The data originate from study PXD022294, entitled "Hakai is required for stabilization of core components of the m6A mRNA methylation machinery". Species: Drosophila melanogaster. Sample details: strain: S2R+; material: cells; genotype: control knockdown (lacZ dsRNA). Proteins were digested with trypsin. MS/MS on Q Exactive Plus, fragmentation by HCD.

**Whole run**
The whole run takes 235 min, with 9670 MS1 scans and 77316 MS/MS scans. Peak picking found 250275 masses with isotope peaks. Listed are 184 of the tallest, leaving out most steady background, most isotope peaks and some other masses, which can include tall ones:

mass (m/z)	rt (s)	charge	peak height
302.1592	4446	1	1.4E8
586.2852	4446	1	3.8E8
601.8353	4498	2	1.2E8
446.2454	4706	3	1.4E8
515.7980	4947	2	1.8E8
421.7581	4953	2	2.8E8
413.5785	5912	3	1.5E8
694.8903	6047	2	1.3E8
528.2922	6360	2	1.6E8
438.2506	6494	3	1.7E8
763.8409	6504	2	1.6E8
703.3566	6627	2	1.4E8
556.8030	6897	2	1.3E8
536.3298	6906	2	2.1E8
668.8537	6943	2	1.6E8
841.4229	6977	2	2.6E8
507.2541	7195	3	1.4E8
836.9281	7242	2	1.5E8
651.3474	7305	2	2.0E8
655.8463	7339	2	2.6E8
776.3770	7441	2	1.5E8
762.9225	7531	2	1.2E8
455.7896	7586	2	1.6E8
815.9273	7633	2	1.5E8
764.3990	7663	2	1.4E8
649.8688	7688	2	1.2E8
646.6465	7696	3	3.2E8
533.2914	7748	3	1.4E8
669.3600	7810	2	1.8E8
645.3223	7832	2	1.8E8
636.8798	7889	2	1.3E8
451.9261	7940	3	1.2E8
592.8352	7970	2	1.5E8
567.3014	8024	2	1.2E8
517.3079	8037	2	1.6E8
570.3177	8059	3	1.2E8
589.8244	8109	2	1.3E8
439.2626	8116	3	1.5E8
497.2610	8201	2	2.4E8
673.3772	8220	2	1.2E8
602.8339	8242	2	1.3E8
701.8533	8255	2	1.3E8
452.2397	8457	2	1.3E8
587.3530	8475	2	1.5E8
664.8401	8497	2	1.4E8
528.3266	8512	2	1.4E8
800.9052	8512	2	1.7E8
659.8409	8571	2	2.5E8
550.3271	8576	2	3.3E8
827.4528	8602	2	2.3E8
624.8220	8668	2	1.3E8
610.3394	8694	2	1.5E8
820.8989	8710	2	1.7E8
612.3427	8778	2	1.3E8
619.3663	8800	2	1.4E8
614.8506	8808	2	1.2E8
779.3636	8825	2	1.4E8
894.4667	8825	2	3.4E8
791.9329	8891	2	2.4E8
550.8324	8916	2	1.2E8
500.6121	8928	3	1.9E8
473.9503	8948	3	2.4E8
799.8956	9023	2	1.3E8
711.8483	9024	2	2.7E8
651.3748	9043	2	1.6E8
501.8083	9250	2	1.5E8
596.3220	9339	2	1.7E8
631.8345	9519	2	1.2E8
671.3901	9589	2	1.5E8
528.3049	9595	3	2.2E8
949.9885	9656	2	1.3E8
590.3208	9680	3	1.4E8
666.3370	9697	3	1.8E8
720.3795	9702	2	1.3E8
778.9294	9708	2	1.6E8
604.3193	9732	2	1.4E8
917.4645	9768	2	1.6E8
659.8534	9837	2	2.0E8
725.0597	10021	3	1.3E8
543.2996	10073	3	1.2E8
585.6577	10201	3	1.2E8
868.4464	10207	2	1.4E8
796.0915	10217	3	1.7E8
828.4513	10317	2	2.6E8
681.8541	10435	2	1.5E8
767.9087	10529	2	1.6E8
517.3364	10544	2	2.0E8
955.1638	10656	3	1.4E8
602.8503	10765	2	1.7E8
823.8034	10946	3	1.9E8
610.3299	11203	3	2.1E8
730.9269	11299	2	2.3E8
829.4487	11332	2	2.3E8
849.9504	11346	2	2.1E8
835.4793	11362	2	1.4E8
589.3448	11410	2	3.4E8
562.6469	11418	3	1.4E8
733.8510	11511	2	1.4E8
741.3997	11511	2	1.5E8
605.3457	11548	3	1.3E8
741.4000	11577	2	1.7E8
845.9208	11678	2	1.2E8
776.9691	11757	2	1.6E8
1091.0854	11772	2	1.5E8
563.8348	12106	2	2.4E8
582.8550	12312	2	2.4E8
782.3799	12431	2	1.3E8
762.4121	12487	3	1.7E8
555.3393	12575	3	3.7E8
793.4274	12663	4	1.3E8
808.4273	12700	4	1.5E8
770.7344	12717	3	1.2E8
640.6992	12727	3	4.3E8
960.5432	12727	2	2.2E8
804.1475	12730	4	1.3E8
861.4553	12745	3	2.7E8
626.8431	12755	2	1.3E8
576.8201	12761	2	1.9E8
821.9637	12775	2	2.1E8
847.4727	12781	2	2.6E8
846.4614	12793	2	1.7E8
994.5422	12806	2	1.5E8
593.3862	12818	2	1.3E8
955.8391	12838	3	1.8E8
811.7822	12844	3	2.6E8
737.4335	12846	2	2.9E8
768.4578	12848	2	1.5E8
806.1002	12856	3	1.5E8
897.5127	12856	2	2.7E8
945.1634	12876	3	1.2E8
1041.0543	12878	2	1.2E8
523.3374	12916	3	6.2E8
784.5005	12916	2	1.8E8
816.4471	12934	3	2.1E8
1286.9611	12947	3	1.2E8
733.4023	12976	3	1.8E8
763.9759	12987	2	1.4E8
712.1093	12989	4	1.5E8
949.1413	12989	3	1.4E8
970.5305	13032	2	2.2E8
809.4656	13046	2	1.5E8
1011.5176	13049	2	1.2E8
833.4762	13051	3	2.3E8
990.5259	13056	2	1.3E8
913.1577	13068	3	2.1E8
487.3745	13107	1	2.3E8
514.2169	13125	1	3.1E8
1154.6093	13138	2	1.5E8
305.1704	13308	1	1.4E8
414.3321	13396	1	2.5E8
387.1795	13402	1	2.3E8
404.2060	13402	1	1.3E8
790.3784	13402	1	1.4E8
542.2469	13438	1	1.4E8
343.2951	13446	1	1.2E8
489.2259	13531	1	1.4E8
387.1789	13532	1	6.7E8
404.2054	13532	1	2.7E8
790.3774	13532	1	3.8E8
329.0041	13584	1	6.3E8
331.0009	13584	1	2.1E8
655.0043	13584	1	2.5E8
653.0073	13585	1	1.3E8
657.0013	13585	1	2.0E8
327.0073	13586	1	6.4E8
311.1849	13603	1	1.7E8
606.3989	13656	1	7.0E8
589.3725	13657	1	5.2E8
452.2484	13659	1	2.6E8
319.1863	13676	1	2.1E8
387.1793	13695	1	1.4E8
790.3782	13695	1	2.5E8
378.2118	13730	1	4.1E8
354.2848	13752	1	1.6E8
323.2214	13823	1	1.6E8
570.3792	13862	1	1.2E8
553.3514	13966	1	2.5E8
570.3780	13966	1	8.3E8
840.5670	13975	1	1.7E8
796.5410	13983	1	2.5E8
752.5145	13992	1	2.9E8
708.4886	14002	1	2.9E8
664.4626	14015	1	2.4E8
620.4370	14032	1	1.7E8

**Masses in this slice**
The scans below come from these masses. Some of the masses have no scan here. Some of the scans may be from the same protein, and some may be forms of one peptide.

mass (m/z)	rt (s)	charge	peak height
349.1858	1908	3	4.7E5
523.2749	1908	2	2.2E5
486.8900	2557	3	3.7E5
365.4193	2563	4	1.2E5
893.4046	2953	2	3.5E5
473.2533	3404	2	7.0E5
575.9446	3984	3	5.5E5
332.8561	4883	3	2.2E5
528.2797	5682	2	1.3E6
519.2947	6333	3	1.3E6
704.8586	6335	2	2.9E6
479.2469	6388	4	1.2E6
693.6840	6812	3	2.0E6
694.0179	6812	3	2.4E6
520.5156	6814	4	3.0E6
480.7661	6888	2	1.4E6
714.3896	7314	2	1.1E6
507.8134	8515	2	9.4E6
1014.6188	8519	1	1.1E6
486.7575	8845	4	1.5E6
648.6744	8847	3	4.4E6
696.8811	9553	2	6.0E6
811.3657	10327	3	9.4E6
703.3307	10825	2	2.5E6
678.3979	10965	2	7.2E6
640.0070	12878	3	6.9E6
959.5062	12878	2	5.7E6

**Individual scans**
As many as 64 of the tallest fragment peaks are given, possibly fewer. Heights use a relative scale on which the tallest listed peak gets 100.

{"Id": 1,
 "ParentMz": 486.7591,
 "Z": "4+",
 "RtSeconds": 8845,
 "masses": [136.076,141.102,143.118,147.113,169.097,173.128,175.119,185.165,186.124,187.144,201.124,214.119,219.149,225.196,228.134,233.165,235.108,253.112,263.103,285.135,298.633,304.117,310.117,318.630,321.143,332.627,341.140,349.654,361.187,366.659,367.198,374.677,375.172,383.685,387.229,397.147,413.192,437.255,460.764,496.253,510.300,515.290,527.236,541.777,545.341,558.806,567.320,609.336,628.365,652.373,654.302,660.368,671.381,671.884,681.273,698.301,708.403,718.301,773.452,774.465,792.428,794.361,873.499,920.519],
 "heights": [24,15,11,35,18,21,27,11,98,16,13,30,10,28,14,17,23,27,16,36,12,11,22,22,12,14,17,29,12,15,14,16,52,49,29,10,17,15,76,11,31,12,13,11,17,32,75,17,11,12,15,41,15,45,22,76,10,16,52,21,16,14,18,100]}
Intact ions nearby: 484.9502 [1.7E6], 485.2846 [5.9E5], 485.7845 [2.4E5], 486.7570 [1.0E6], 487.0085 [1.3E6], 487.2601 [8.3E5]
What each peak is:
| m/z | ion |
|---|---|
| 147.113 | y_1 +K |
| 545.341 | y_4 +RLE |
| 660.368 | y_5 +D |
| 773.452 | y_6 +I |
| 387.229 | y_6^2 |
| 920.519 | y_7 +F |
| 460.764 | y_7^2 |
| 510.300 | y_8^2 +V |
| 567.320 | y_9^2 +N |
| 652.373 | y_11^2 +GL |
| 285.135 | b_2 +FH |
| 413.192 | b_3 +Q |
| 527.236 | b_4 +N |
| 321.143 | b_5^2 +N |
| 698.301 | b_6 +G |
| 349.654 | b_6^2 |
| 558.806 | y_9-NH3^2 |
| 681.273 | b_6-NH3 |
| 341.140 | b_6-NH3^2 |
| 794.361 | b_7-NH3 |
| 186.124 | NV-CO internal |
| 214.119 | NV internal |
| 228.134 | LN internal |
| 361.187 | NVF internal |
Possible identities: {"FHQNNGLNVFIDRLEK": "almost certain, 99%"}

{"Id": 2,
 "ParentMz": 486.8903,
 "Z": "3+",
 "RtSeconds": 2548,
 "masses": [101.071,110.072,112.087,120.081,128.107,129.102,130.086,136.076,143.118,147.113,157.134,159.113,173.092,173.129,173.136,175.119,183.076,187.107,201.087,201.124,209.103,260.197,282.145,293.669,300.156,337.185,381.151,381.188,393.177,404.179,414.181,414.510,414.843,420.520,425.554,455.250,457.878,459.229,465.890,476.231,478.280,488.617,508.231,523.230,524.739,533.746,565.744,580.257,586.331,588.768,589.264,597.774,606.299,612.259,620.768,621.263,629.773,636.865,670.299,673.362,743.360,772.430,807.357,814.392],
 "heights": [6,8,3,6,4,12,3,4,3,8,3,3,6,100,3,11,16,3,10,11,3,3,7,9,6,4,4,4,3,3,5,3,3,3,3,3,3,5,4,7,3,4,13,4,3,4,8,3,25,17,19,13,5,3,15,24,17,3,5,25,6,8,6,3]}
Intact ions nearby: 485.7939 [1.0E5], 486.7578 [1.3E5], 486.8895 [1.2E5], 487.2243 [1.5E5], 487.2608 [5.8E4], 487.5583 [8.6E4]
What each peak is:
| m/z | ion |
|---|---|
| 175.119 | y_1 +R |
| 523.230 | y_4 +SNM[+15.9949] |
| 670.299 | y_5 +F |
| 807.357 | y_6 +H |
| 404.179 | y_6^2 |
| 508.231 | y_8^2 +HA |
| 565.744 | y_9^2 +D |
| 629.773 | y_10^2 +Q |
| 457.878 | y_11^3 +I |
| 201.124 | b_2 +SI |
| 459.229 | y_4-CH4SO |
| 606.299 | y_5-CH4SO |
| 743.360 | y_6-CH4SO |
| 814.392 | y_7-CH4SO |
| 476.231 | y_8-CH4SO^2 |
| 533.746 | y_9-CH4SO^2 |
| 597.774 | y_10-CH4SO^2 |
| 620.768 | y_10-H2O^2 |
| 621.263 | y_10-NH3^2 |
| 173.129 | a_2 |
| 209.103 | HA internal |
| 381.151 | QDH internal |
| 101.071 | Q immonium |
| 110.072 | H immonium |
| 112.087 | R-NH3 immonium |
| 120.081 | F immonium |
Possible identities: {"SIQDHAHFSNM[+15.9949]R": "almost certain, 99%"}

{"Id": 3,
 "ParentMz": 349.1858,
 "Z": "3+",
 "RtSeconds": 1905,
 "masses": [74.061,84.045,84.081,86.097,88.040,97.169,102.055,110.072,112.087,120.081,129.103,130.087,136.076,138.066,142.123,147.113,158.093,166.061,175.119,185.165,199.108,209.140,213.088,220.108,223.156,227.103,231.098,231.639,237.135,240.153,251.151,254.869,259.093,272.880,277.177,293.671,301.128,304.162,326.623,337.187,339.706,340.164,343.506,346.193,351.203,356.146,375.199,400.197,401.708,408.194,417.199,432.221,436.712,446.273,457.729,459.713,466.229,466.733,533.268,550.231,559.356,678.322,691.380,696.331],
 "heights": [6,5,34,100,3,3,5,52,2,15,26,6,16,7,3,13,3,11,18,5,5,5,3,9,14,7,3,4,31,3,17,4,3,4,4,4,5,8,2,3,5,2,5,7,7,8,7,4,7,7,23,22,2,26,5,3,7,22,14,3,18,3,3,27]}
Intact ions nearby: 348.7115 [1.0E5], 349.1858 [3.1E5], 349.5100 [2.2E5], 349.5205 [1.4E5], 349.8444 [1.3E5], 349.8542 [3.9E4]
What each peak is:
| m/z | ion |
|---|---|
| 175.119 | y_1 +R |
| 304.162 | y_2 +E |
| 375.199 | y_3 +A |
| 432.221 | y_4 +G |
| 533.268 | y_5 +T |
| 696.331 | y_6 +Y |
| 417.199 | y_7^2 +H |
| 466.733 | y_8^2 +V |
| 158.093 | y_1-NH3 |
| 678.322 | y_6-H2O |
| 408.194 | y_7-H2O^2 |
| 457.729 | y_8-H2O^2 |
| 185.165 | a_2 |
| 209.140 | VH-CO internal |
| 237.135 | VH internal |
| 301.128 | HY internal |
| 400.197 | VHY internal |
| 74.061 | T immonium |
| 84.045 | E-H2O immonium |
| 86.097 | L/I immonium |
| 102.055 | E immonium |
| 110.072 | H immonium |
| 112.087 | R-NH3 immonium |
| 136.076 | Y immonium |
Possible identities: {"IVHYTGAER": "almost certain, 99%"}

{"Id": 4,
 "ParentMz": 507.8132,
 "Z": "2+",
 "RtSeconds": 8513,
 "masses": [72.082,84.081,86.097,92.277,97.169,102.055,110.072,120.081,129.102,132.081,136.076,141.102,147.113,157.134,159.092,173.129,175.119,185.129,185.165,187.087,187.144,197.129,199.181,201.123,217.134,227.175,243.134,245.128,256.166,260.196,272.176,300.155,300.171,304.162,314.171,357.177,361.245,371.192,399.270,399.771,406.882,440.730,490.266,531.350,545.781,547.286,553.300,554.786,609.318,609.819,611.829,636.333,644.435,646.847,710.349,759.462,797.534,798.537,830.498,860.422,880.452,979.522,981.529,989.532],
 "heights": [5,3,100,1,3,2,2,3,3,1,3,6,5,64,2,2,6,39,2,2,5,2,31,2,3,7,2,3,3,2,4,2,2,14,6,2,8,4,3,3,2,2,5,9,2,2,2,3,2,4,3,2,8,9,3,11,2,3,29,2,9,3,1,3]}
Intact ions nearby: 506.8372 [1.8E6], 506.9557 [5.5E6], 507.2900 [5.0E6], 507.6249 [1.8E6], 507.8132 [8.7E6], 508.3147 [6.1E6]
What each peak is:
| m/z | ion |
|---|---|
| 147.113 | y_1 +K |
| 260.196 | y_2 +L |
| 361.245 | y_3 +T |
| 531.350 | y_5 +GI |
| 644.435 | y_6 +I |
| 759.462 | y_7 +D |
| 830.498 | y_8 +A |
| 185.129 | b_2 +AL |
| 256.166 | b_3 +A |
| 371.192 | b_4 +D |
| 129.102 | y_1-H2O |
| 157.134 | a_2 |
| 300.155 | LAD internal |
| 357.177 | ADIG internal |
| 84.081 | K-NH3 immonium |
| 86.097 | L/I immonium |
Possible identities: {"ALADIGITLK": "almost certain, 99%"}
Apparently also in the isolation window: LIALEVGLYKDER/3 at m/z 506.96, with y_1 175.119, b_2 227.175, y_2 304.162, y_4 547.286, y_5 710.349, y_7 880.452, y_8 979.522

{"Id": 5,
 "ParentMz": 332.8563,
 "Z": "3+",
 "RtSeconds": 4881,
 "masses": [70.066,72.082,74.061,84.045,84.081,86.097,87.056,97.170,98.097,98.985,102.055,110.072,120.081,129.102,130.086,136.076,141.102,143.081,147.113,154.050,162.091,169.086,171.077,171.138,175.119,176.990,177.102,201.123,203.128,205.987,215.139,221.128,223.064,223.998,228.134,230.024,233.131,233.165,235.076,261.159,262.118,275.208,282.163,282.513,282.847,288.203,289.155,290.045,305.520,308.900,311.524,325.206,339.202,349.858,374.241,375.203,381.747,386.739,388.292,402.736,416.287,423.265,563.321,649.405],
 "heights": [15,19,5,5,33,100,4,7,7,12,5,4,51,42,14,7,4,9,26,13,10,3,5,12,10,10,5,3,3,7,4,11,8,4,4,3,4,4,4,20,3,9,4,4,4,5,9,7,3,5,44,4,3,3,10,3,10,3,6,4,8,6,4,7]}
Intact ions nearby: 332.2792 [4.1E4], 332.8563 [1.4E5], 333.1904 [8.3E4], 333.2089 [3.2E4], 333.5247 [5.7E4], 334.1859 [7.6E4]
What each peak is:
| m/z | ion |
|---|---|
| 147.113 | y_1 +K |
| 74.061 | y_1^2 |
| 275.208 | y_2 +K |
| 388.292 | y_3 +L |
| 649.405 | y_5 +NF |
| 325.206 | y_5^2 |
| 381.747 | y_6^2 +L |
| 235.076 | b_2 +SM[+15.9949] |
| 129.102 | y_1-H2O |
| 130.086 | y_1-NH3 |
| 171.077 | b_2-CH4SO |
| 311.524 | precursor-CH4SO^3 |
| 375.203 | LNF internal |
| 84.081 | K-NH3 immonium |
| 86.097 | L/I immonium |
| 87.056 | N immonium |
| 120.081 | F immonium |
Possible identities: {"SM[+15.9949]LNFLKK": "almost certain, 99%"}

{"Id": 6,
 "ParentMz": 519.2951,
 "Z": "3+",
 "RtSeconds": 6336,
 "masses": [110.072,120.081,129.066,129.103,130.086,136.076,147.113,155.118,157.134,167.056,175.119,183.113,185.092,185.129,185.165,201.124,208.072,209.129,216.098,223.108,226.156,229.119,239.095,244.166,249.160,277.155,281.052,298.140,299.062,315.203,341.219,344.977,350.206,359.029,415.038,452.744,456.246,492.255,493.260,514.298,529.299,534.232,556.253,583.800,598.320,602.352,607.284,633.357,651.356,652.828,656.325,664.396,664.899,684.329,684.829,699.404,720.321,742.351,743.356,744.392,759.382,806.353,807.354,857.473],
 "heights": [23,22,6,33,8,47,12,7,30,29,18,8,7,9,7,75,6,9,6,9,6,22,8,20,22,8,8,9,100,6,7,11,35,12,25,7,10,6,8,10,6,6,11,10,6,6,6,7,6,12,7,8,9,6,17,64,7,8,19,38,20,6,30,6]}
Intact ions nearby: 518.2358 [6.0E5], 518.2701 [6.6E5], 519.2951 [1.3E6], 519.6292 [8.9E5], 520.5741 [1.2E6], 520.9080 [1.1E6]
What each peak is:
| m/z | ion |
|---|---|
| 147.113 | y_1 +K |
| 244.166 | y_2 +P |
| 315.203 | y_3 +A |
| 602.352 | y_6 +SSL |
| 699.404 | y_7 +P |
| 350.206 | y_7^2 |
| 514.298 | y_10^2 +SQL |
| 529.299 | b_5 |
| 744.392 | b_7 +SQ |
| 857.473 | b_8 +L |
| 129.103 | y_1-H2O |
| 130.086 | y_1-NH3 |
| 226.156 | y_2-H2O |
| 249.160 | y_5-H2O^2 |
| 183.113 | b_2-NH3 |
| 598.320 | b_6-H2O |
| 456.246 | PSSLA internal |
Possible identities: {"KAELSSQLPSSLAPK": "almost certain, 99%"}

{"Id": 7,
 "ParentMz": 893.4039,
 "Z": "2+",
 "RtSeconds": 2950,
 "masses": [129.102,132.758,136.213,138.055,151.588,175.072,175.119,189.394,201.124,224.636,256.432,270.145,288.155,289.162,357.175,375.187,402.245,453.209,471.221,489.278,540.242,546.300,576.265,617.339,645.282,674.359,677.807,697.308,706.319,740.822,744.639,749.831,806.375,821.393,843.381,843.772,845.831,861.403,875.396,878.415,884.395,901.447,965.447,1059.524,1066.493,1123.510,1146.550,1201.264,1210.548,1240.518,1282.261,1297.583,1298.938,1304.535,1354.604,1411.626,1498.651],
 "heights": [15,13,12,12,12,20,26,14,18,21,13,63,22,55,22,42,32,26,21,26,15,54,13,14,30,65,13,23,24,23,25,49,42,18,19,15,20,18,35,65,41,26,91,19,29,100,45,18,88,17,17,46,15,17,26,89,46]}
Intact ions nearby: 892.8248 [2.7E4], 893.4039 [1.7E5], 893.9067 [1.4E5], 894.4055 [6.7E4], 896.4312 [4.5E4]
What each peak is:
| m/z | ion |
|---|---|
| 175.119 | y_1 +R |
| 289.162 | y_2 +N |
| 402.245 | y_3 +I |
| 489.278 | y_4 +S |
| 546.300 | y_5 +G |
| 617.339 | y_6 +A |
| 674.359 | y_7 +G |
| 821.393 | y_8 +M[+15.9949] |
| 878.415 | y_9 +G |
| 965.447 | y_10 +S |
| 1066.493 | y_11 +T |
| 1123.510 | y_12 +G |
| 1210.548 | y_13 +S |
| 1297.583 | y_14 +S |
| 1354.604 | y_15 +G |
| 677.807 | y_15^2 |
| 1411.626 | y_16 +G |
| 706.319 | y_16^2 |
| 1498.651 | y_17 +S |
| 749.831 | y_17^2 |
| 806.375 | y_18^2 +L |
| 175.072 | b_2 +SS |
| 288.155 | b_3 +L |
| 375.187 | b_4 +S |
| 576.265 | b_7 +GGS |
| 1240.518 | b_15 |
| 901.447 | y_10-CH4SO |
| 1059.524 | y_12-CH4SO |
| 1146.550 | y_13-CH4SO |
| 697.308 | y_16-H2O^2 |
| 740.822 | y_17-H2O^2 |
| 270.145 | b_3-H2O |
| 357.175 | b_4-H2O |
| 471.221 | b_6-H2O |
| 645.282 | b_8-H2O |
| 861.403 | precursor-CH4SO^2 |
| 884.395 | precursor-H2O^2 |
| 201.124 | SL internal |
Possible identities: {"SSLSGGSSGTSGM[+15.9949]GAGSINR": "almost certain, 99%"}

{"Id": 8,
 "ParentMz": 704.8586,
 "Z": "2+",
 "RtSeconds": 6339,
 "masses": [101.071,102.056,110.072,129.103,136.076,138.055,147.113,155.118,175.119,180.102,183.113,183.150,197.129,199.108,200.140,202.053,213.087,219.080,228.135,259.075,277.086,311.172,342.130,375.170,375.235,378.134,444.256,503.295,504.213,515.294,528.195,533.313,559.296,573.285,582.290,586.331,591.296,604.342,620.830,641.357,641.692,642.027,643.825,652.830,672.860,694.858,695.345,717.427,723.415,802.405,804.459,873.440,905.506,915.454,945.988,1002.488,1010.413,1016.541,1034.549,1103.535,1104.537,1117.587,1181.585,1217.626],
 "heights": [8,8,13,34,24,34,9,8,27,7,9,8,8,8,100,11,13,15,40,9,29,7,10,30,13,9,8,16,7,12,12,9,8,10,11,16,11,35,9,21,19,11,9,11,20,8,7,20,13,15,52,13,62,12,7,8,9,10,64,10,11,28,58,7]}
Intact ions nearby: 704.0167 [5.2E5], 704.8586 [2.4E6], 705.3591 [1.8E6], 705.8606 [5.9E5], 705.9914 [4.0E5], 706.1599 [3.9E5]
What each peak is:
| m/z | ion |
|---|---|
| 175.119 | y_1 +R |
| 375.235 | y_3 +SL |
| 503.295 | y_4 +Q |
| 604.342 | y_5 +T |
| 717.427 | y_6 +L |
| 804.459 | y_7 +S |
| 905.506 | y_8 +T |
| 1034.549 | y_9 +E |
| 1181.585 | y_10 +M[+15.9949] |
| 591.296 | y_10^2 |
| 228.135 | b_2 +NI |
| 375.170 | b_3 +M[+15.9949] |
| 504.213 | b_4 +E |
| 586.331 | y_5-H2O |
| 444.256 | y_8-H2O^2 |
| 1016.541 | y_9-H2O |
| 1117.587 | y_10-CH4SO |
| 559.296 | y_10-CH4SO^2 |
| 582.290 | y_10-H2O^2 |
| 311.172 | b_3-CH4SO |
| 200.140 | a_2 |
| 672.860 | precursor-CH4SO^2 |
| 259.075 | M[+15.9949]E-H2O internal |
| 277.086 | M[+15.9949]E internal |
| 378.134 | M[+15.9949]ET internal |
| 101.071 | Q immonium |
| 102.056 | E immonium |
Possible identities: {"NIM[+15.9949]ETSLTQSLR": "almost certain, 99%"}

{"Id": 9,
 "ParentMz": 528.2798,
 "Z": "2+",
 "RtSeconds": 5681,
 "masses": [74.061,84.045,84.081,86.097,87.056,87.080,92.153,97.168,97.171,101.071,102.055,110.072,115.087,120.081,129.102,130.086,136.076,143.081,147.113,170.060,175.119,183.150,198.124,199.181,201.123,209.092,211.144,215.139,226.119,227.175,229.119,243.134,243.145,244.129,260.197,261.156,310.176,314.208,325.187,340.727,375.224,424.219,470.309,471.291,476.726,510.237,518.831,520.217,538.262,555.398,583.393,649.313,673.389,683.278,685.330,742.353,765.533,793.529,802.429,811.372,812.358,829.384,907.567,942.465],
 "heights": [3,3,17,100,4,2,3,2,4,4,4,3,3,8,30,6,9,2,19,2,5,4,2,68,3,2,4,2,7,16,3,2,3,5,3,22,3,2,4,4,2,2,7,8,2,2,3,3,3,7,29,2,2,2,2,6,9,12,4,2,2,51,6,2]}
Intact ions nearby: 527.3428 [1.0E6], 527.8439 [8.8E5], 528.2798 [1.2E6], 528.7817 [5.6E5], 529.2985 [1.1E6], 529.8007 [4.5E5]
What each peak is:
| m/z | ion |
|---|---|
| 147.113 | y_1 +K |
| 310.176 | y_2 +Y |
| 424.219 | y_3 +N |
| 538.262 | y_4 +N |
| 685.330 | y_5 +F |
| 742.353 | y_6 +G |
| 829.384 | y_7 +S |
| 942.465 | y_8 +I |
| 227.175 | b_2 +LI |
| 314.208 | b_3 +S |
| 129.102 | y_1-H2O |
| 130.086 | y_1-NH3 |
| 811.372 | y_7-H2O |
| 812.358 | y_7-NH3 |
| 199.181 | a_2 |
| 201.123 | IS internal |
| 84.081 | K-NH3 immonium |
| 86.097 | L/I immonium |
| 87.056 | N immonium |
| 120.081 | F immonium |
| 136.076 | Y immonium |
Possible identities: {"LISGFNNYK": "almost certain, 99%"}

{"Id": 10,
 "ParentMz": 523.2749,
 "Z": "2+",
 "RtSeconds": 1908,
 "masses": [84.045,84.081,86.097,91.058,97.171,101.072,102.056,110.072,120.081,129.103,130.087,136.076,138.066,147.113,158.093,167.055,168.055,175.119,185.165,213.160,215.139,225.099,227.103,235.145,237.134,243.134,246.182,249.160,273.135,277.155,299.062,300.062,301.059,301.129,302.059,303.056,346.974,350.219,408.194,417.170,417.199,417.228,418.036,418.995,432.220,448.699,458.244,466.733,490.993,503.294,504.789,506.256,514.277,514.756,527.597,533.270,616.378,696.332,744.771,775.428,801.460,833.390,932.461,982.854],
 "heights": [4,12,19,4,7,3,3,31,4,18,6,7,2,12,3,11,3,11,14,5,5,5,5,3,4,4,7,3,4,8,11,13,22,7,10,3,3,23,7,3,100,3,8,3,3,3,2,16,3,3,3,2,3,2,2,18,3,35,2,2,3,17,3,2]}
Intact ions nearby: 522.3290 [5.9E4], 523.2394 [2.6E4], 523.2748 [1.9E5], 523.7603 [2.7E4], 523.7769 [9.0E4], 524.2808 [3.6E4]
Same neutral mass as scan 3, at another charge and at about the same time. Shared peaks include scan 3's y_1, y_4, y_5, y_6, y_7^2 and y_8^2.
What each peak is:
| m/z | ion |
|---|---|
| 175.119 | y_1 +R |
| 432.220 | y_4 +GAE |
| 533.270 | y_5 +T |
| 696.332 | y_6 +Y |
| 833.390 | y_7 +H |
| 417.199 | y_7^2 |
| 932.461 | y_8 +V |
| 466.733 | y_8^2 |
| 213.160 | b_2 +IV |
| 350.219 | b_3 +H |
| 158.093 | y_1-NH3 |
| 408.194 | y_7-H2O^2 |
| 185.165 | a_2 |
| 237.134 | VH internal |
| 273.135 | HY-CO internal |
| 301.129 | HY internal |
| 84.045 | E-H2O immonium |
| 86.097 | L/I immonium |
| 102.056 | E immonium |
| 110.072 | H immonium |
| 136.076 | Y immonium |
Possible identities: {"IVHYTGAER": "almost certain, 99%"}

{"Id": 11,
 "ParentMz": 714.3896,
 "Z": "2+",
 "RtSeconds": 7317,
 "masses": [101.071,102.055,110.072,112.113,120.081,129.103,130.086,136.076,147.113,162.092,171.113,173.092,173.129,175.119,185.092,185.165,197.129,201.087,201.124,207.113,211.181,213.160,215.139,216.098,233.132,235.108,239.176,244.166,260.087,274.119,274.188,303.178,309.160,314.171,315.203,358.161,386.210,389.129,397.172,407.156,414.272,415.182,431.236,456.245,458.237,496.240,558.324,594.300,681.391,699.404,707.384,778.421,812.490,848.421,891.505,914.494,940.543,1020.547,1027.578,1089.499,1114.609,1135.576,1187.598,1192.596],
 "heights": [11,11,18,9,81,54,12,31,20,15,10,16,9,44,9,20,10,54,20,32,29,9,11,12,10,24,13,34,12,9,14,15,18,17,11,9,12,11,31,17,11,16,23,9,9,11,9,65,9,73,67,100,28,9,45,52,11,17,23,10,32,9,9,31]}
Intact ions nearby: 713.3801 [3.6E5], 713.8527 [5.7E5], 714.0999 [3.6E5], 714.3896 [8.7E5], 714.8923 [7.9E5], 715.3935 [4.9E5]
Compared with scan 6, the neutral mass is about 128.10 Da lighter. The peaks in common include that scan's y_1, y_2, y_3 and y_7.
What each peak is:
| m/z | ion |
|---|---|
| 147.113 | y_1 +K |
| 244.166 | y_2 +P |
| 315.203 | y_3 +A |
| 699.404 | y_7 |
| 812.490 | y_8 +L |
| 940.543 | y_9 +Q |
| 1027.578 | y_10 +S |
| 1114.609 | y_11 +S |
| 201.087 | b_2 +AE |
| 314.171 | b_3 +L |
| 129.103 | y_1-H2O |
| 130.086 | y_1-NH3 |
| 681.391 | y_7-H2O |
| 173.092 | a_2 |
| 456.245 | PSSLA internal |
| 101.071 | Q immonium |
| 102.055 | E immonium |
Possible identities: {"AELSSQLPSSLAPK": "almost certain, 99%"}
Apparently also in the isolation window: FSGDELALYQQR/2 at m/z 713.85, with y_1 175.119, b_2 235.108, y_2 303.178, b_4 407.156, y_3 431.236, y_4 594.300, y_5 707.384, y_6 778.421, y_7 891.505, y_8 1020.547, y_9 1135.576, y_10 1192.596

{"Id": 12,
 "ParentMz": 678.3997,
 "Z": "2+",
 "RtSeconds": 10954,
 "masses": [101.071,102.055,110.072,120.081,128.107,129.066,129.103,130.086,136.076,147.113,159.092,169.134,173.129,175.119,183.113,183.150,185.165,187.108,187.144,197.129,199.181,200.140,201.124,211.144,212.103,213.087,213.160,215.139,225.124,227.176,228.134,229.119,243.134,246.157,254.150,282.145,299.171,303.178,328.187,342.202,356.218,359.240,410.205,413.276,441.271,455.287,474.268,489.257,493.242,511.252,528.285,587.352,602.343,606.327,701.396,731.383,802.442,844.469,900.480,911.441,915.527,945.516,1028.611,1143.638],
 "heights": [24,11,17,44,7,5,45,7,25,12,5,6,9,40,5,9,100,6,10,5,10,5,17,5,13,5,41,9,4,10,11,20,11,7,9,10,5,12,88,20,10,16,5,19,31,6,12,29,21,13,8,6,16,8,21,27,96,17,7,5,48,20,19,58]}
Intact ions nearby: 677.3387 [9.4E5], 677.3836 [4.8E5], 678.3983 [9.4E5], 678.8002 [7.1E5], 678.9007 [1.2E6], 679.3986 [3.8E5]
What each peak is:
| m/z | ion |
|---|---|
| 175.119 | y_1 +R |
| 246.157 | y_2 +A |
| 359.240 | y_3 +I |
| 474.268 | y_4 +D |
| 587.352 | y_5 +I |
| 701.396 | y_6 +N |
| 802.442 | y_7 +T |
| 915.527 | y_8 +I |
| 1028.611 | y_9 +L |
| 1143.638 | y_10 +D |
| 213.160 | b_2 +VI |
| 328.187 | b_3 +D |
| 441.271 | b_4 +L |
| 185.165 | a_2 |
| 413.276 | a_4 |
| 187.144 | IT-CO internal |
| 197.129 | IT-H2O internal |
| 199.181 | LI-CO internal |
| 200.140 | NI-CO internal |
| 201.124 | ID-CO internal |
| 215.139 | IT internal |
| 227.176 | LI internal |
| 228.134 | NI internal |
| 229.119 | ID internal |
| 342.202 | IDL internal |
| 455.287 | IDLI internal |
Possible identities: {"VIDLITNIDIAR": "almost certain, 99%"}

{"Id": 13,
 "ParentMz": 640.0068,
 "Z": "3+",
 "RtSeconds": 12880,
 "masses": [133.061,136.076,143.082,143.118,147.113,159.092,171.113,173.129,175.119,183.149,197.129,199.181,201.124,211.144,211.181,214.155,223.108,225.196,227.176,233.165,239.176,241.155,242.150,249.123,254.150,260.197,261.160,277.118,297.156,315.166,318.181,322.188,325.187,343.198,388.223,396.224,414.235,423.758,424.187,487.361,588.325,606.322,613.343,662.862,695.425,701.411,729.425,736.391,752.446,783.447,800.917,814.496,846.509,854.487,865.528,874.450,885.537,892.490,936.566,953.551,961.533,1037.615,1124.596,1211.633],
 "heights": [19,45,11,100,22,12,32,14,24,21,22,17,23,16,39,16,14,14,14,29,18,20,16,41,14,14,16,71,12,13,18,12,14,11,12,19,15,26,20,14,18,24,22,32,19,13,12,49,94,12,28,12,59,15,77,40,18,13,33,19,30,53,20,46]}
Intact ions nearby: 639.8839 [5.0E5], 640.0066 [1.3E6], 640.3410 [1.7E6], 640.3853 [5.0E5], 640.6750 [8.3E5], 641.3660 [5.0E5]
What each peak is:
| m/z | ion |
|---|---|
| 147.113 | y_1 +K |
| 260.197 | y_2 +L |
| 487.361 | y_4 +KV |
| 846.509 | y_7 +PFD |
| 423.758 | y_7^2 |
| 961.533 | y_8 +D |
| 1124.596 | y_9 +Y |
| 1211.633 | y_10 +S |
| 606.322 | y_10^2 |
| 662.862 | y_11^2 +L |
| 736.391 | y_12^2 +F |
| 800.917 | y_13^2 +E |
| 874.450 | y_14^2 +F |
| 171.113 | b_2 +GL |
| 318.181 | b_3 +F |
| 143.118 | a_2 |
| 424.187 | FEF internal |
| 136.076 | Y immonium |
Possible identities: {"GLFEFLSYDPFDKVLK": "almost certain, 99%"}
Apparently also in the isolation window: AAVTAIGFILFR/2 at m/z 639.88, with b_2 143.082, y_1 175.119, b_3 242.150, y_2 322.188, b_4 343.198, b_5 414.235, y_5 695.425, y_6 752.446, y_7 865.528, y_8 936.566, y_9 1037.615

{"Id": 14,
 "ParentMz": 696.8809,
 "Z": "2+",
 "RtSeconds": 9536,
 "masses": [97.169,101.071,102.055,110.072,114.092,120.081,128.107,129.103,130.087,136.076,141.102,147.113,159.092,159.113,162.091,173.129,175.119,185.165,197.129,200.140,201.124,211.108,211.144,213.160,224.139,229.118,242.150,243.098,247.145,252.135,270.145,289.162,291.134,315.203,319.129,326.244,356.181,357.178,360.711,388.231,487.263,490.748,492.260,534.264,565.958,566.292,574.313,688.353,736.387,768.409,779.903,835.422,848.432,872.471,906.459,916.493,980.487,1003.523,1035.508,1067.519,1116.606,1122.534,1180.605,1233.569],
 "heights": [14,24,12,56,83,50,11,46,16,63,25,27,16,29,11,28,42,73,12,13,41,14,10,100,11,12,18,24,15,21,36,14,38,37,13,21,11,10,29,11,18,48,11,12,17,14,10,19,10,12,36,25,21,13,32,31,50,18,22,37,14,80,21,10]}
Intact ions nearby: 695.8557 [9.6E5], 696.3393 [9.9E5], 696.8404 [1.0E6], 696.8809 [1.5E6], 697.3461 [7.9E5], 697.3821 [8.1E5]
What each peak is:
| m/z | ion |
|---|---|
| 175.119 | y_1 +R |
| 492.260 | y_4 +VAM[+15.9949] |
| 768.409 | y_6 +YL |
| 980.487 | y_8 +PD |
| 490.748 | y_8^2 |
| 1067.519 | y_9 +S |
| 534.264 | y_9^2 |
| 1180.605 | y_10 +L |
| 213.160 | b_2 +VL |
| 326.244 | b_3 +L |
| 916.493 | y_8-CH4SO |
| 1003.523 | y_9-CH4SO |
| 1116.606 | y_10-CH4SO |
| 185.165 | a_2 |
| 136.076 | Y immonium |
Possible identities: {"VLLSPDYLVAM[+15.9949]R": "almost certain, 99%"}

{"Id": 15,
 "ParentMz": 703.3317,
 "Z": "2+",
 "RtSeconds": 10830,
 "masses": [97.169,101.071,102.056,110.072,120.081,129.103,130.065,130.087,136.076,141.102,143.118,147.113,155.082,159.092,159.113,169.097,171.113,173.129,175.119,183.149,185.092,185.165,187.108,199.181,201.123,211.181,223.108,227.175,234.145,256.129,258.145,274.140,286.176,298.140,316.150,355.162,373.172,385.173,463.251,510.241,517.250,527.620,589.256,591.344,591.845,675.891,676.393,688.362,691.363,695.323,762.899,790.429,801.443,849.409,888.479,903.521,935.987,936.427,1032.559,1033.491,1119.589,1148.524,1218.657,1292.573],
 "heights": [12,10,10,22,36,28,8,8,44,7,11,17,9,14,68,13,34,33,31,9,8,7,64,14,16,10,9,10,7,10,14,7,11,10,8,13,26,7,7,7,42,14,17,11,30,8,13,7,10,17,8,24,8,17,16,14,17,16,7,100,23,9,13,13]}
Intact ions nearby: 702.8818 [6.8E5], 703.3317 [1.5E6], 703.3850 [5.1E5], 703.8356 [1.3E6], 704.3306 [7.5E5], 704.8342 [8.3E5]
What each peak is:
| m/z | ion |
|---|---|
| 175.119 | y_1 +R |
| 589.256 | y_3 +C[+125.0477]W |
| 849.409 | y_5 +FI |
| 1033.491 | y_7 +PS |
| 517.250 | y_7^2 |
| 1148.524 | y_8 +D |
| 1292.573 | y_10 +GS |
| 171.113 | b_2 +LG |
| 258.145 | b_3 +S |
| 373.172 | b_4 +D |
| 355.162 | b_4-H2O |
| 143.118 | a_2 |
| 120.081 | F immonium |
| 159.092 | W immonium |
Possible identities: {"LGSDPSFIC[+125.0477]WR": "almost certain, 99%"}

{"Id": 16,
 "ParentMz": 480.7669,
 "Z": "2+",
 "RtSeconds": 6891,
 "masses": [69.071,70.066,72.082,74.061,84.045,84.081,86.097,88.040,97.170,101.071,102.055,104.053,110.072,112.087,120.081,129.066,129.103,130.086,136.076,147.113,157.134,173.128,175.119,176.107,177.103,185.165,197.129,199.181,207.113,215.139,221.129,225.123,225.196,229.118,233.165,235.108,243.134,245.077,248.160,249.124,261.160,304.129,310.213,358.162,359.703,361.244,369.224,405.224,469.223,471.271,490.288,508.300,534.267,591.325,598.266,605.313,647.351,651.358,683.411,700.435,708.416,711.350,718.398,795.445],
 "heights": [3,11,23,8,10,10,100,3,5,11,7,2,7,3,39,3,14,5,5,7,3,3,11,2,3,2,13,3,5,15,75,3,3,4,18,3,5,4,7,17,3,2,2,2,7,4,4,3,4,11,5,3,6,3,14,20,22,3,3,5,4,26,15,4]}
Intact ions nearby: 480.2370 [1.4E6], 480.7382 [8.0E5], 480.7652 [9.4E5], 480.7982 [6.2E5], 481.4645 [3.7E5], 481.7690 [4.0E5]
What each peak is:
| m/z | ion |
|---|---|
| 147.113 | y_1 +K |
| 248.160 | y_2 +T |
| 361.244 | y_3 +L |
| 490.288 | y_4 +E |
| 605.313 | y_5 +D |
| 718.398 | y_6 +I |
| 359.703 | y_6^2 |
| 243.134 | b_2 +EL |
| 129.103 | y_1-H2O |
| 130.086 | y_1-NH3 |
| 225.123 | b_2-H2O |
| 102.055 | a_1 |
| 215.139 | a_2 |
| 358.162 | IDE internal |
| 74.061 | T immonium |
| 84.045 | E-H2O immonium |
| 84.081 | K-NH3 immonium |
| 86.097 | L/I immonium |
| 88.040 | D immonium |
Possible identities: {"ELIDELTK": "almost certain, 99%"}

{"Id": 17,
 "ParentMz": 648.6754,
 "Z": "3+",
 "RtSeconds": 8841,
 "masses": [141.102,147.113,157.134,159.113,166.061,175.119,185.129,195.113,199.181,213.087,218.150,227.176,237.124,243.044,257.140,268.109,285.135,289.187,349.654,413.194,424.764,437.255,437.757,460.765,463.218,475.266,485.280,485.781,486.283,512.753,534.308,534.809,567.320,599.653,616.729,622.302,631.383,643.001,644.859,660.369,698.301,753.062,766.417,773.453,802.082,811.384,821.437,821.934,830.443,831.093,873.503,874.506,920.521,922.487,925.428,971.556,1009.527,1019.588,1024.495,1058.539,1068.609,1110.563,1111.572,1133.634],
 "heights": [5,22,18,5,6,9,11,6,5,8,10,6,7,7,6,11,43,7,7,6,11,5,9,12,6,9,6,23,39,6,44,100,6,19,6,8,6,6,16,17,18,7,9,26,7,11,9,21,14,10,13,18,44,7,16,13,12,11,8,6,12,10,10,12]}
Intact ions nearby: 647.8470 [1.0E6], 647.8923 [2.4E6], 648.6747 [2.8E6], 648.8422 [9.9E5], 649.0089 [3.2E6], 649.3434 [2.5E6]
The same neutral mass as scan 1, in a different charge state and at about the same time. Shared peaks include that scan's b_6, b_6^2, y_1, y_5, y_6, y_7, y_7^2 and y_9^2.
What each peak is:
| m/z | ion |
|---|---|
| 147.113 | y_1 +K |
| 660.369 | y_5 |
| 773.453 | y_6 +I |
| 920.521 | y_7 +F |
| 460.765 | y_7^2 |
| 1019.588 | y_8 +V |
| 1133.634 | y_9 +N |
| 567.320 | y_9^2 |
| 766.417 | y_13^2 |
| 830.443 | y_14^2 +Q |
| 599.653 | y_15^3 +H |
| 285.135 | b_2 +FH |
| 413.194 | b_3 +Q |
| 698.301 | b_6 +NNG |
| 349.654 | b_6^2 |
| 811.384 | b_7 +L |
| 925.428 | b_8 +N |
| 463.218 | b_8^2 |
| 1024.495 | b_9 +V |
| 512.753 | b_9^2 |
| 821.437 | y_14-H2O^2 |
| 821.934 | y_14-NH3^2 |
| 257.140 | a_2 |
| 643.001 | precursor-NH3^3 |
Possible identities: {"FHQNNGLNVFIDRLEK": "almost certain, 99%"}

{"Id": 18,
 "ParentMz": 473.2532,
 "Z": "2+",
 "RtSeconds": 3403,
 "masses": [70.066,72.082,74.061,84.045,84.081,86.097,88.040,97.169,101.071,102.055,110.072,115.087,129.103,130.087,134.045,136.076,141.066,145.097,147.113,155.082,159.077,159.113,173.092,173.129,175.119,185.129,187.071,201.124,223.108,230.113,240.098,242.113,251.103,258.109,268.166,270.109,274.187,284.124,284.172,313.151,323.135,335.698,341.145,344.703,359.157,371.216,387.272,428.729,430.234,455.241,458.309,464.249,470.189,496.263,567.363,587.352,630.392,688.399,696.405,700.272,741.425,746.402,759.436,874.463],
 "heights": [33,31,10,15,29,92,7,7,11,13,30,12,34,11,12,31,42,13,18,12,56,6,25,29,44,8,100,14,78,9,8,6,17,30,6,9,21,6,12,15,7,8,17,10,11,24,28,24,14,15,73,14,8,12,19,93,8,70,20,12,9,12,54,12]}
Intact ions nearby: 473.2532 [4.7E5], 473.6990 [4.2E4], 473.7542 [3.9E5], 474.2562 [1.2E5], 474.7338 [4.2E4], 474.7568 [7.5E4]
What each peak is:
| m/z | ion |
|---|---|
| 175.119 | y_1 +R |
| 274.187 | y_2 +V |
| 387.272 | y_3 +I |
| 458.309 | y_4 +A |
| 587.352 | y_5 +E |
| 688.399 | y_6 +T |
| 344.703 | y_6^2 |
| 759.436 | y_7 +A |
| 874.463 | y_8 +D |
| 187.071 | b_2 +AD |
| 258.109 | b_3 +A |
| 359.157 | b_4 +T |
| 335.698 | y_6-H2O^2 |
| 741.425 | y_7-H2O |
| 371.216 | y_7-H2O^2 |
| 428.729 | y_8-H2O^2 |
| 240.098 | b_3-H2O |
| 341.145 | b_4-H2O |
| 470.189 | b_5-H2O |
| 159.077 | a_2 |
| 230.113 | a_3 |
| 464.249 | precursor-H2O^2 |
| 145.097 | AT-CO internal |
| 155.082 | AT-H2O internal |
| 173.092 | AT internal |
| 185.129 | AI internal |
| 72.082 | V immonium |
| 74.061 | T immonium |
| 84.045 | E-H2O immonium |
| 86.097 | L/I immonium |
| 88.040 | D immonium |
| 102.055 | E immonium |
Possible identities: {"ADATEAIVR": "almost certain, 99%"}

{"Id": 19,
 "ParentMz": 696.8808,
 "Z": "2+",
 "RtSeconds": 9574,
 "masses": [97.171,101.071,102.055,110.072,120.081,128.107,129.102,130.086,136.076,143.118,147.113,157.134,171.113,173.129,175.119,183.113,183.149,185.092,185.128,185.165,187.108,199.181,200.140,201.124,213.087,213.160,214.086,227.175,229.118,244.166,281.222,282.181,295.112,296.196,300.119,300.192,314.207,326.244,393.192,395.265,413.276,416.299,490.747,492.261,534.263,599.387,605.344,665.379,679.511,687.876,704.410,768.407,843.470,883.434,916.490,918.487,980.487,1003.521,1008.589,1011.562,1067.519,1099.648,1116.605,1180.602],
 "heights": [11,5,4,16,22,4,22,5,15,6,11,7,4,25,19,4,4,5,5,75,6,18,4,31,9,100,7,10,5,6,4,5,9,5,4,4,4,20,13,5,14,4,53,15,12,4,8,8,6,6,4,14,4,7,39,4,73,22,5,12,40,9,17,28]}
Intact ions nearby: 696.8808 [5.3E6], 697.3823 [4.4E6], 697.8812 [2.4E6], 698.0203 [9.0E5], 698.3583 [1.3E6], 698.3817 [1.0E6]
Same precursor as scan 14. Shared peaks include scan 14's y_1, y_4, y_6, y_8, y_8^2, y_9, y_9^2 and y_10.
What each peak is:
| m/z | ion |
|---|---|
| 175.119 | y_1 +R |
| 393.192 | y_3 +AM[+15.9949] |
| 492.261 | y_4 +V |
| 605.344 | y_5 +L |
| 768.407 | y_6 +Y |
| 883.434 | y_7 +D |
| 980.487 | y_8 +P |
| 490.747 | y_8^2 |
| 1067.519 | y_9 +S |
| 534.263 | y_9^2 |
| 1180.602 | y_10 +L |
| 213.160 | b_2 +VL |
| 326.244 | b_3 +L |
| 413.276 | b_4 +S |
| 704.410 | y_6-CH4SO |
| 916.490 | y_8-CH4SO |
| 1003.521 | y_9-CH4SO |
| 1116.605 | y_10-CH4SO |
| 395.265 | b_4-H2O |
| 185.165 | a_2 |
| 687.876 | precursor-H2O^2 |
| 143.118 | VA-CO internal |
| 171.113 | VA internal |
| 173.129 | LS-CO internal |
| 183.113 | LS-H2O internal |
| 185.092 | SP internal |
| 199.181 | LL-CO internal |
| 201.124 | LS internal |
| 213.087 | PD internal |
| 227.175 | LL internal |
| 296.196 | LLS-H2O internal |
| 300.119 | SPD internal |
| 314.207 | LLS internal |
| 136.076 | Y immonium |
Possible identities: {"VLLSPDYLVAM[+15.9949]R": "almost certain, 99%"}

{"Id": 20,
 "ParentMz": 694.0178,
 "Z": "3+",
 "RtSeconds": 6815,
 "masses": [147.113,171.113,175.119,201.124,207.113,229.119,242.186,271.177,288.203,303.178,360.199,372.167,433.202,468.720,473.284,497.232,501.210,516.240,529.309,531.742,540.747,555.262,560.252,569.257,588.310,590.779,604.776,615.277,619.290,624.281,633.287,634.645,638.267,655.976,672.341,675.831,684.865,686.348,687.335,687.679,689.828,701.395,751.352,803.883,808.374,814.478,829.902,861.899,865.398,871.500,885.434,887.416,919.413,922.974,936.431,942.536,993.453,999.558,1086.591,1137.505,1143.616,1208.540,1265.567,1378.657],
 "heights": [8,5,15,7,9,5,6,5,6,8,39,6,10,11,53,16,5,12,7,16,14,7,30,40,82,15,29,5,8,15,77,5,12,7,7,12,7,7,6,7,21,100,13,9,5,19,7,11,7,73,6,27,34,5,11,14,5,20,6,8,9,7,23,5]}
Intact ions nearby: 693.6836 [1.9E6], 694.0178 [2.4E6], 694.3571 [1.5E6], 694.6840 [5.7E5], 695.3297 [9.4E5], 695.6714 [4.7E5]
What each peak is:
| m/z | ion |
|---|---|
| 175.119 | y_1 +R |
| 303.178 | y_3 +GA |
| 360.199 | y_4 +G |
| 473.284 | y_5 +I |
| 588.310 | y_6 +D |
| 701.395 | y_7 +L |
| 814.478 | y_8 +L |
| 871.500 | y_9 +G |
| 942.536 | y_10 +A |
| 999.558 | y_11 +G |
| 1086.591 | y_12 +S |
| 1143.616 | y_13 +G |
| 922.974 | y_20^2 |
| 372.167 | b_3 +AYH |
| 501.210 | b_4 +E |
| 638.267 | b_5 +H |
| 751.352 | b_6 +I |
| 808.374 | b_7 +G |
| 865.398 | b_8 +G |
| 433.202 | b_8^2 |
| 936.431 | b_9 +A |
| 468.720 | b_9^2 |
| 993.453 | b_10 +G |
| 497.232 | b_10^2 |
| 540.747 | b_11^2 +S |
| 1137.505 | b_12 +G |
| 569.257 | b_12^2 |
| 1208.540 | b_13 +A |
| 604.776 | b_13^2 |
| 1265.567 | b_14 +G |
| 633.287 | b_14^2 |
| 1378.657 | b_15 +L |
| 689.828 | b_15^2 |
| 803.883 | b_17^2 +LD |
| 531.742 | b_11-H2O^2 |
| 560.252 | b_12-H2O^2 |
| 624.281 | b_14-H2O^2 |
| 207.113 | a_2 |
| 687.679 | precursor-H2O^3 |
| 171.113 | IG internal |
| 201.124 | LD-CO internal |
| 229.119 | LD internal |
Possible identities: {"AYHEHIGGAGSGAGLLDIGGAR via the M+1 peak": "almost certain, 99%"}

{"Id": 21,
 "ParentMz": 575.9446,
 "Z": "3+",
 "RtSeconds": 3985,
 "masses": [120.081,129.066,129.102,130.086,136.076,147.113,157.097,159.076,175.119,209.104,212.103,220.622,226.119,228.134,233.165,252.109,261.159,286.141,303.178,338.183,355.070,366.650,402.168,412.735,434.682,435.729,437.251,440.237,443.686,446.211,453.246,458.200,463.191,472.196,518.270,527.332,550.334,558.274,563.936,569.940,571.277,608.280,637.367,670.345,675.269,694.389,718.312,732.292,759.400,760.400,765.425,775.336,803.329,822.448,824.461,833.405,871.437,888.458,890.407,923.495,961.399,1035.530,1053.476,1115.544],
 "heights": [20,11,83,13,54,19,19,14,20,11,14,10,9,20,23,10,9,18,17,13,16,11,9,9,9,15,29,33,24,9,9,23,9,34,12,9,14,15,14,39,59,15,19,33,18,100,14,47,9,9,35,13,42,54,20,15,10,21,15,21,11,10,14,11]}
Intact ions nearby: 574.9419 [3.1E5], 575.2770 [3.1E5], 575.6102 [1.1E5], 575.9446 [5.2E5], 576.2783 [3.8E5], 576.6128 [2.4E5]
What each peak is:
| m/z | ion |
|---|---|
| 175.119 | y_1 +R |
| 338.183 | y_2 +Y |
| 437.251 | y_3 +V |
| 550.334 | y_4 +I |
| 637.367 | y_5 +S |
| 694.389 | y_6 +G |
| 765.425 | y_7 +A |
| 822.448 | y_8 +G |
| 923.495 | y_9 +T |
| 675.269 | b_6 |
| 732.292 | b_7 +G |
| 366.650 | b_7^2 |
| 803.329 | b_8 +A |
| 402.168 | b_8^2 |
| 961.399 | b_10 +TG |
| 453.246 | y_9-H2O^2 |
| 443.686 | b_9-H2O^2 |
| 472.196 | b_10-H2O^2 |
| 775.336 | a_8 |
| 569.940 | precursor-H2O^3 |
| 129.066 | GA internal |
| 159.076 | TG internal |
| 136.076 | Y immonium |
Possible identities: {"RDNSSDGATGAGSIVYR": "almost certain, 99%"}
Apparently also in the isolation window: GVEAHNPNAYVMHAGR/3 at m/z 574.94, with b_2 157.097, b_3 286.141, y_3 303.178, y_4 440.237, y_5 571.277, b_6 608.280, y_6 670.345, y_7 833.405, b_9 890.407, b_10 1053.476, y_10 1115.544

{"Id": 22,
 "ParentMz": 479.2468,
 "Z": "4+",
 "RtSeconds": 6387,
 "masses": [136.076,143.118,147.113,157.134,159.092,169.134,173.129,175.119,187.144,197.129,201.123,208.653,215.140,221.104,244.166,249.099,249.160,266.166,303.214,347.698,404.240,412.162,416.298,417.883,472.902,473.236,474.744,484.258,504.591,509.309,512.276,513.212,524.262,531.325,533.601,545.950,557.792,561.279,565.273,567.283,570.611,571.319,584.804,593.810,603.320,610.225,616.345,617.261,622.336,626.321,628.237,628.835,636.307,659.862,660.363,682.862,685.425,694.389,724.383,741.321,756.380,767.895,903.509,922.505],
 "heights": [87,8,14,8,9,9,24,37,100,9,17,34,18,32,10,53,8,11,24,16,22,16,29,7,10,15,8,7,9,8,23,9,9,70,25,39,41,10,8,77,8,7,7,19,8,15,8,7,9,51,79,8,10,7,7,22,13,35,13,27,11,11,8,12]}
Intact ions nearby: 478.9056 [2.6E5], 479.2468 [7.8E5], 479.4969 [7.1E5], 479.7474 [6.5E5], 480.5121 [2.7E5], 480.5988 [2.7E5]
What each peak is:
| m/z | ion |
|---|---|
| 175.119 | y_1 +R |
| 484.258 | y_8^2 |
| 557.792 | y_9^2 +F |
| 626.321 | y_10^2 +H |
| 417.883 | y_10^3 |
| 682.862 | y_11^2 +L |
| 756.380 | y_12^2 +M[+15.9949] |
| 504.591 | y_12^3 |
| 533.601 | y_13^3 +S |
| 567.283 | y_14^3 +T |
| 215.140 | b_2 +TL |
| 724.383 | y_12-CH4SO^2 |
| 197.129 | b_2-H2O |
| 187.144 | a_2 |
| 474.744 | precursor-H2O^4 |
Possible identities: {"TLTSM[+15.9949]LHFDRNPNVPR": "almost certain, 99%"}

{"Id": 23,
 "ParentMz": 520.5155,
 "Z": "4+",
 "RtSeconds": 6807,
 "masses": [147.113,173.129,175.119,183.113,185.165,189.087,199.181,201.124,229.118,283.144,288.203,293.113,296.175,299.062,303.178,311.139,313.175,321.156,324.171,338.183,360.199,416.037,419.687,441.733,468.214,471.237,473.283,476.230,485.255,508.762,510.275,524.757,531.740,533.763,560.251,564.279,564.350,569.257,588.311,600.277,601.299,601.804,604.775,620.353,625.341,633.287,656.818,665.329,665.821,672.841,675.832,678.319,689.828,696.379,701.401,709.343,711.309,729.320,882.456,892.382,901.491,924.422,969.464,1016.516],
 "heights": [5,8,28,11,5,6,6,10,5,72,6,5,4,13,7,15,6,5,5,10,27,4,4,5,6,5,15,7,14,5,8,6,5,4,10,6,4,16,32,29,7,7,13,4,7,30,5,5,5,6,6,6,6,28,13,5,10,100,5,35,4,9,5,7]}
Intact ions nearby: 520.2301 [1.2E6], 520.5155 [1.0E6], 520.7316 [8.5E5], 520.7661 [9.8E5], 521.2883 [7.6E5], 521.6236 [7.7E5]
What each peak is:
| m/z | ion |
|---|---|
| 175.119 | y_1 +R |
| 303.178 | y_3 +GA |
| 360.199 | y_4 +G |
| 473.283 | y_5 +I |
| 588.311 | y_6 +D |
| 701.401 | y_7 +L |
| 569.257 | b_12^2 |
| 604.775 | b_13^2 +A |
| 633.287 | b_14^2 +G |
| 689.828 | b_15^2 +L |
| 531.740 | b_11-H2O^2 |
| 560.251 | b_12-H2O^2 |
Possible identities: {"AYHEHIGGAGSGAGLLDIGGAR": "highly likely, 90%"}

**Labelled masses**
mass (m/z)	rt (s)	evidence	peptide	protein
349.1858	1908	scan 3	IVHYTGAER	HUWE1
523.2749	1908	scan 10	IVHYTGAER	HUWE1
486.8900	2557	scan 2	SIQDHAHFSNM[+15.9949]R	HUWE1
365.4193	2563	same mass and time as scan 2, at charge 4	SIQDHAHFSNM[+15.9949]R	HUWE1
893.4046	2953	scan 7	SSLSGGSSGTSGM[+15.9949]GAGSINR	HUWE1
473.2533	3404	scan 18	ADATEAIVR	HUWE1
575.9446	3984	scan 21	RDNSSDGATGAGSIVYR	HUWE1
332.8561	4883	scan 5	SM[+15.9949]LNFLKK	HUWE1
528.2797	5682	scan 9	LISGFNNYK	HUWE1
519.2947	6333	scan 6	KAELSSQLPSSLAPK	HUWE1
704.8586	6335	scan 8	NIM[+15.9949]ETSLTQSLR	HUWE1
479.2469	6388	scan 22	TLTSM[+15.9949]LHFDRNPNVPR	HUWE1
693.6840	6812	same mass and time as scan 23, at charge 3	AYHEHIGGAGSGAGLLDIGGAR	HUWE1
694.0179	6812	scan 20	AYHEHIGGAGSGAGLLDIGGAR via the M+1 peak	HUWE1
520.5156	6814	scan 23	AYHEHIGGAGSGAGLLDIGGAR	HUWE1
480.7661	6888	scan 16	ELIDELTK	HUWE1
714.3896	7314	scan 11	AELSSQLPSSLAPK	HUWE1
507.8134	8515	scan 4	ALADIGITLK	HUWE1
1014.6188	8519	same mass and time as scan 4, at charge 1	ALADIGITLK	HUWE1
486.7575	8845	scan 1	FHQNNGLNVFIDRLEK	HUWE1
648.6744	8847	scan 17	FHQNNGLNVFIDRLEK	HUWE1
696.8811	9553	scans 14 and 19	VLLSPDYLVAM[+15.9949]R	HUWE1
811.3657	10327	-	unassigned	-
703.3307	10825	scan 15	LGSDPSFIC[+125.0477]WR	HUWE1
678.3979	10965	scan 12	VIDLITNIDIAR	HUWE1
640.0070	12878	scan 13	GLFEFLSYDPFDKVLK	HUWE1
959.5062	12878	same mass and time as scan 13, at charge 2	GLFEFLSYDPFDKVLK	HUWE1

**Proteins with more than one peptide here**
- Scans 1, 2, 3, 4, 5, 6, 7, 8, 9, 10, 11, 12, 13, 14, 15, 16, 17, 18, 19, 20, 21, 22 and 23: 19 peptides of HECT-type E3 ubiquitin transferase (HUWE1, X2JF73). These scans cover residues 21-28, 252-260, 319-334, 342-350, 432-459, 467-476, 516-574, 600-614, 628-659, 735-762, 793-801 and 809-819 of its 5151 residues.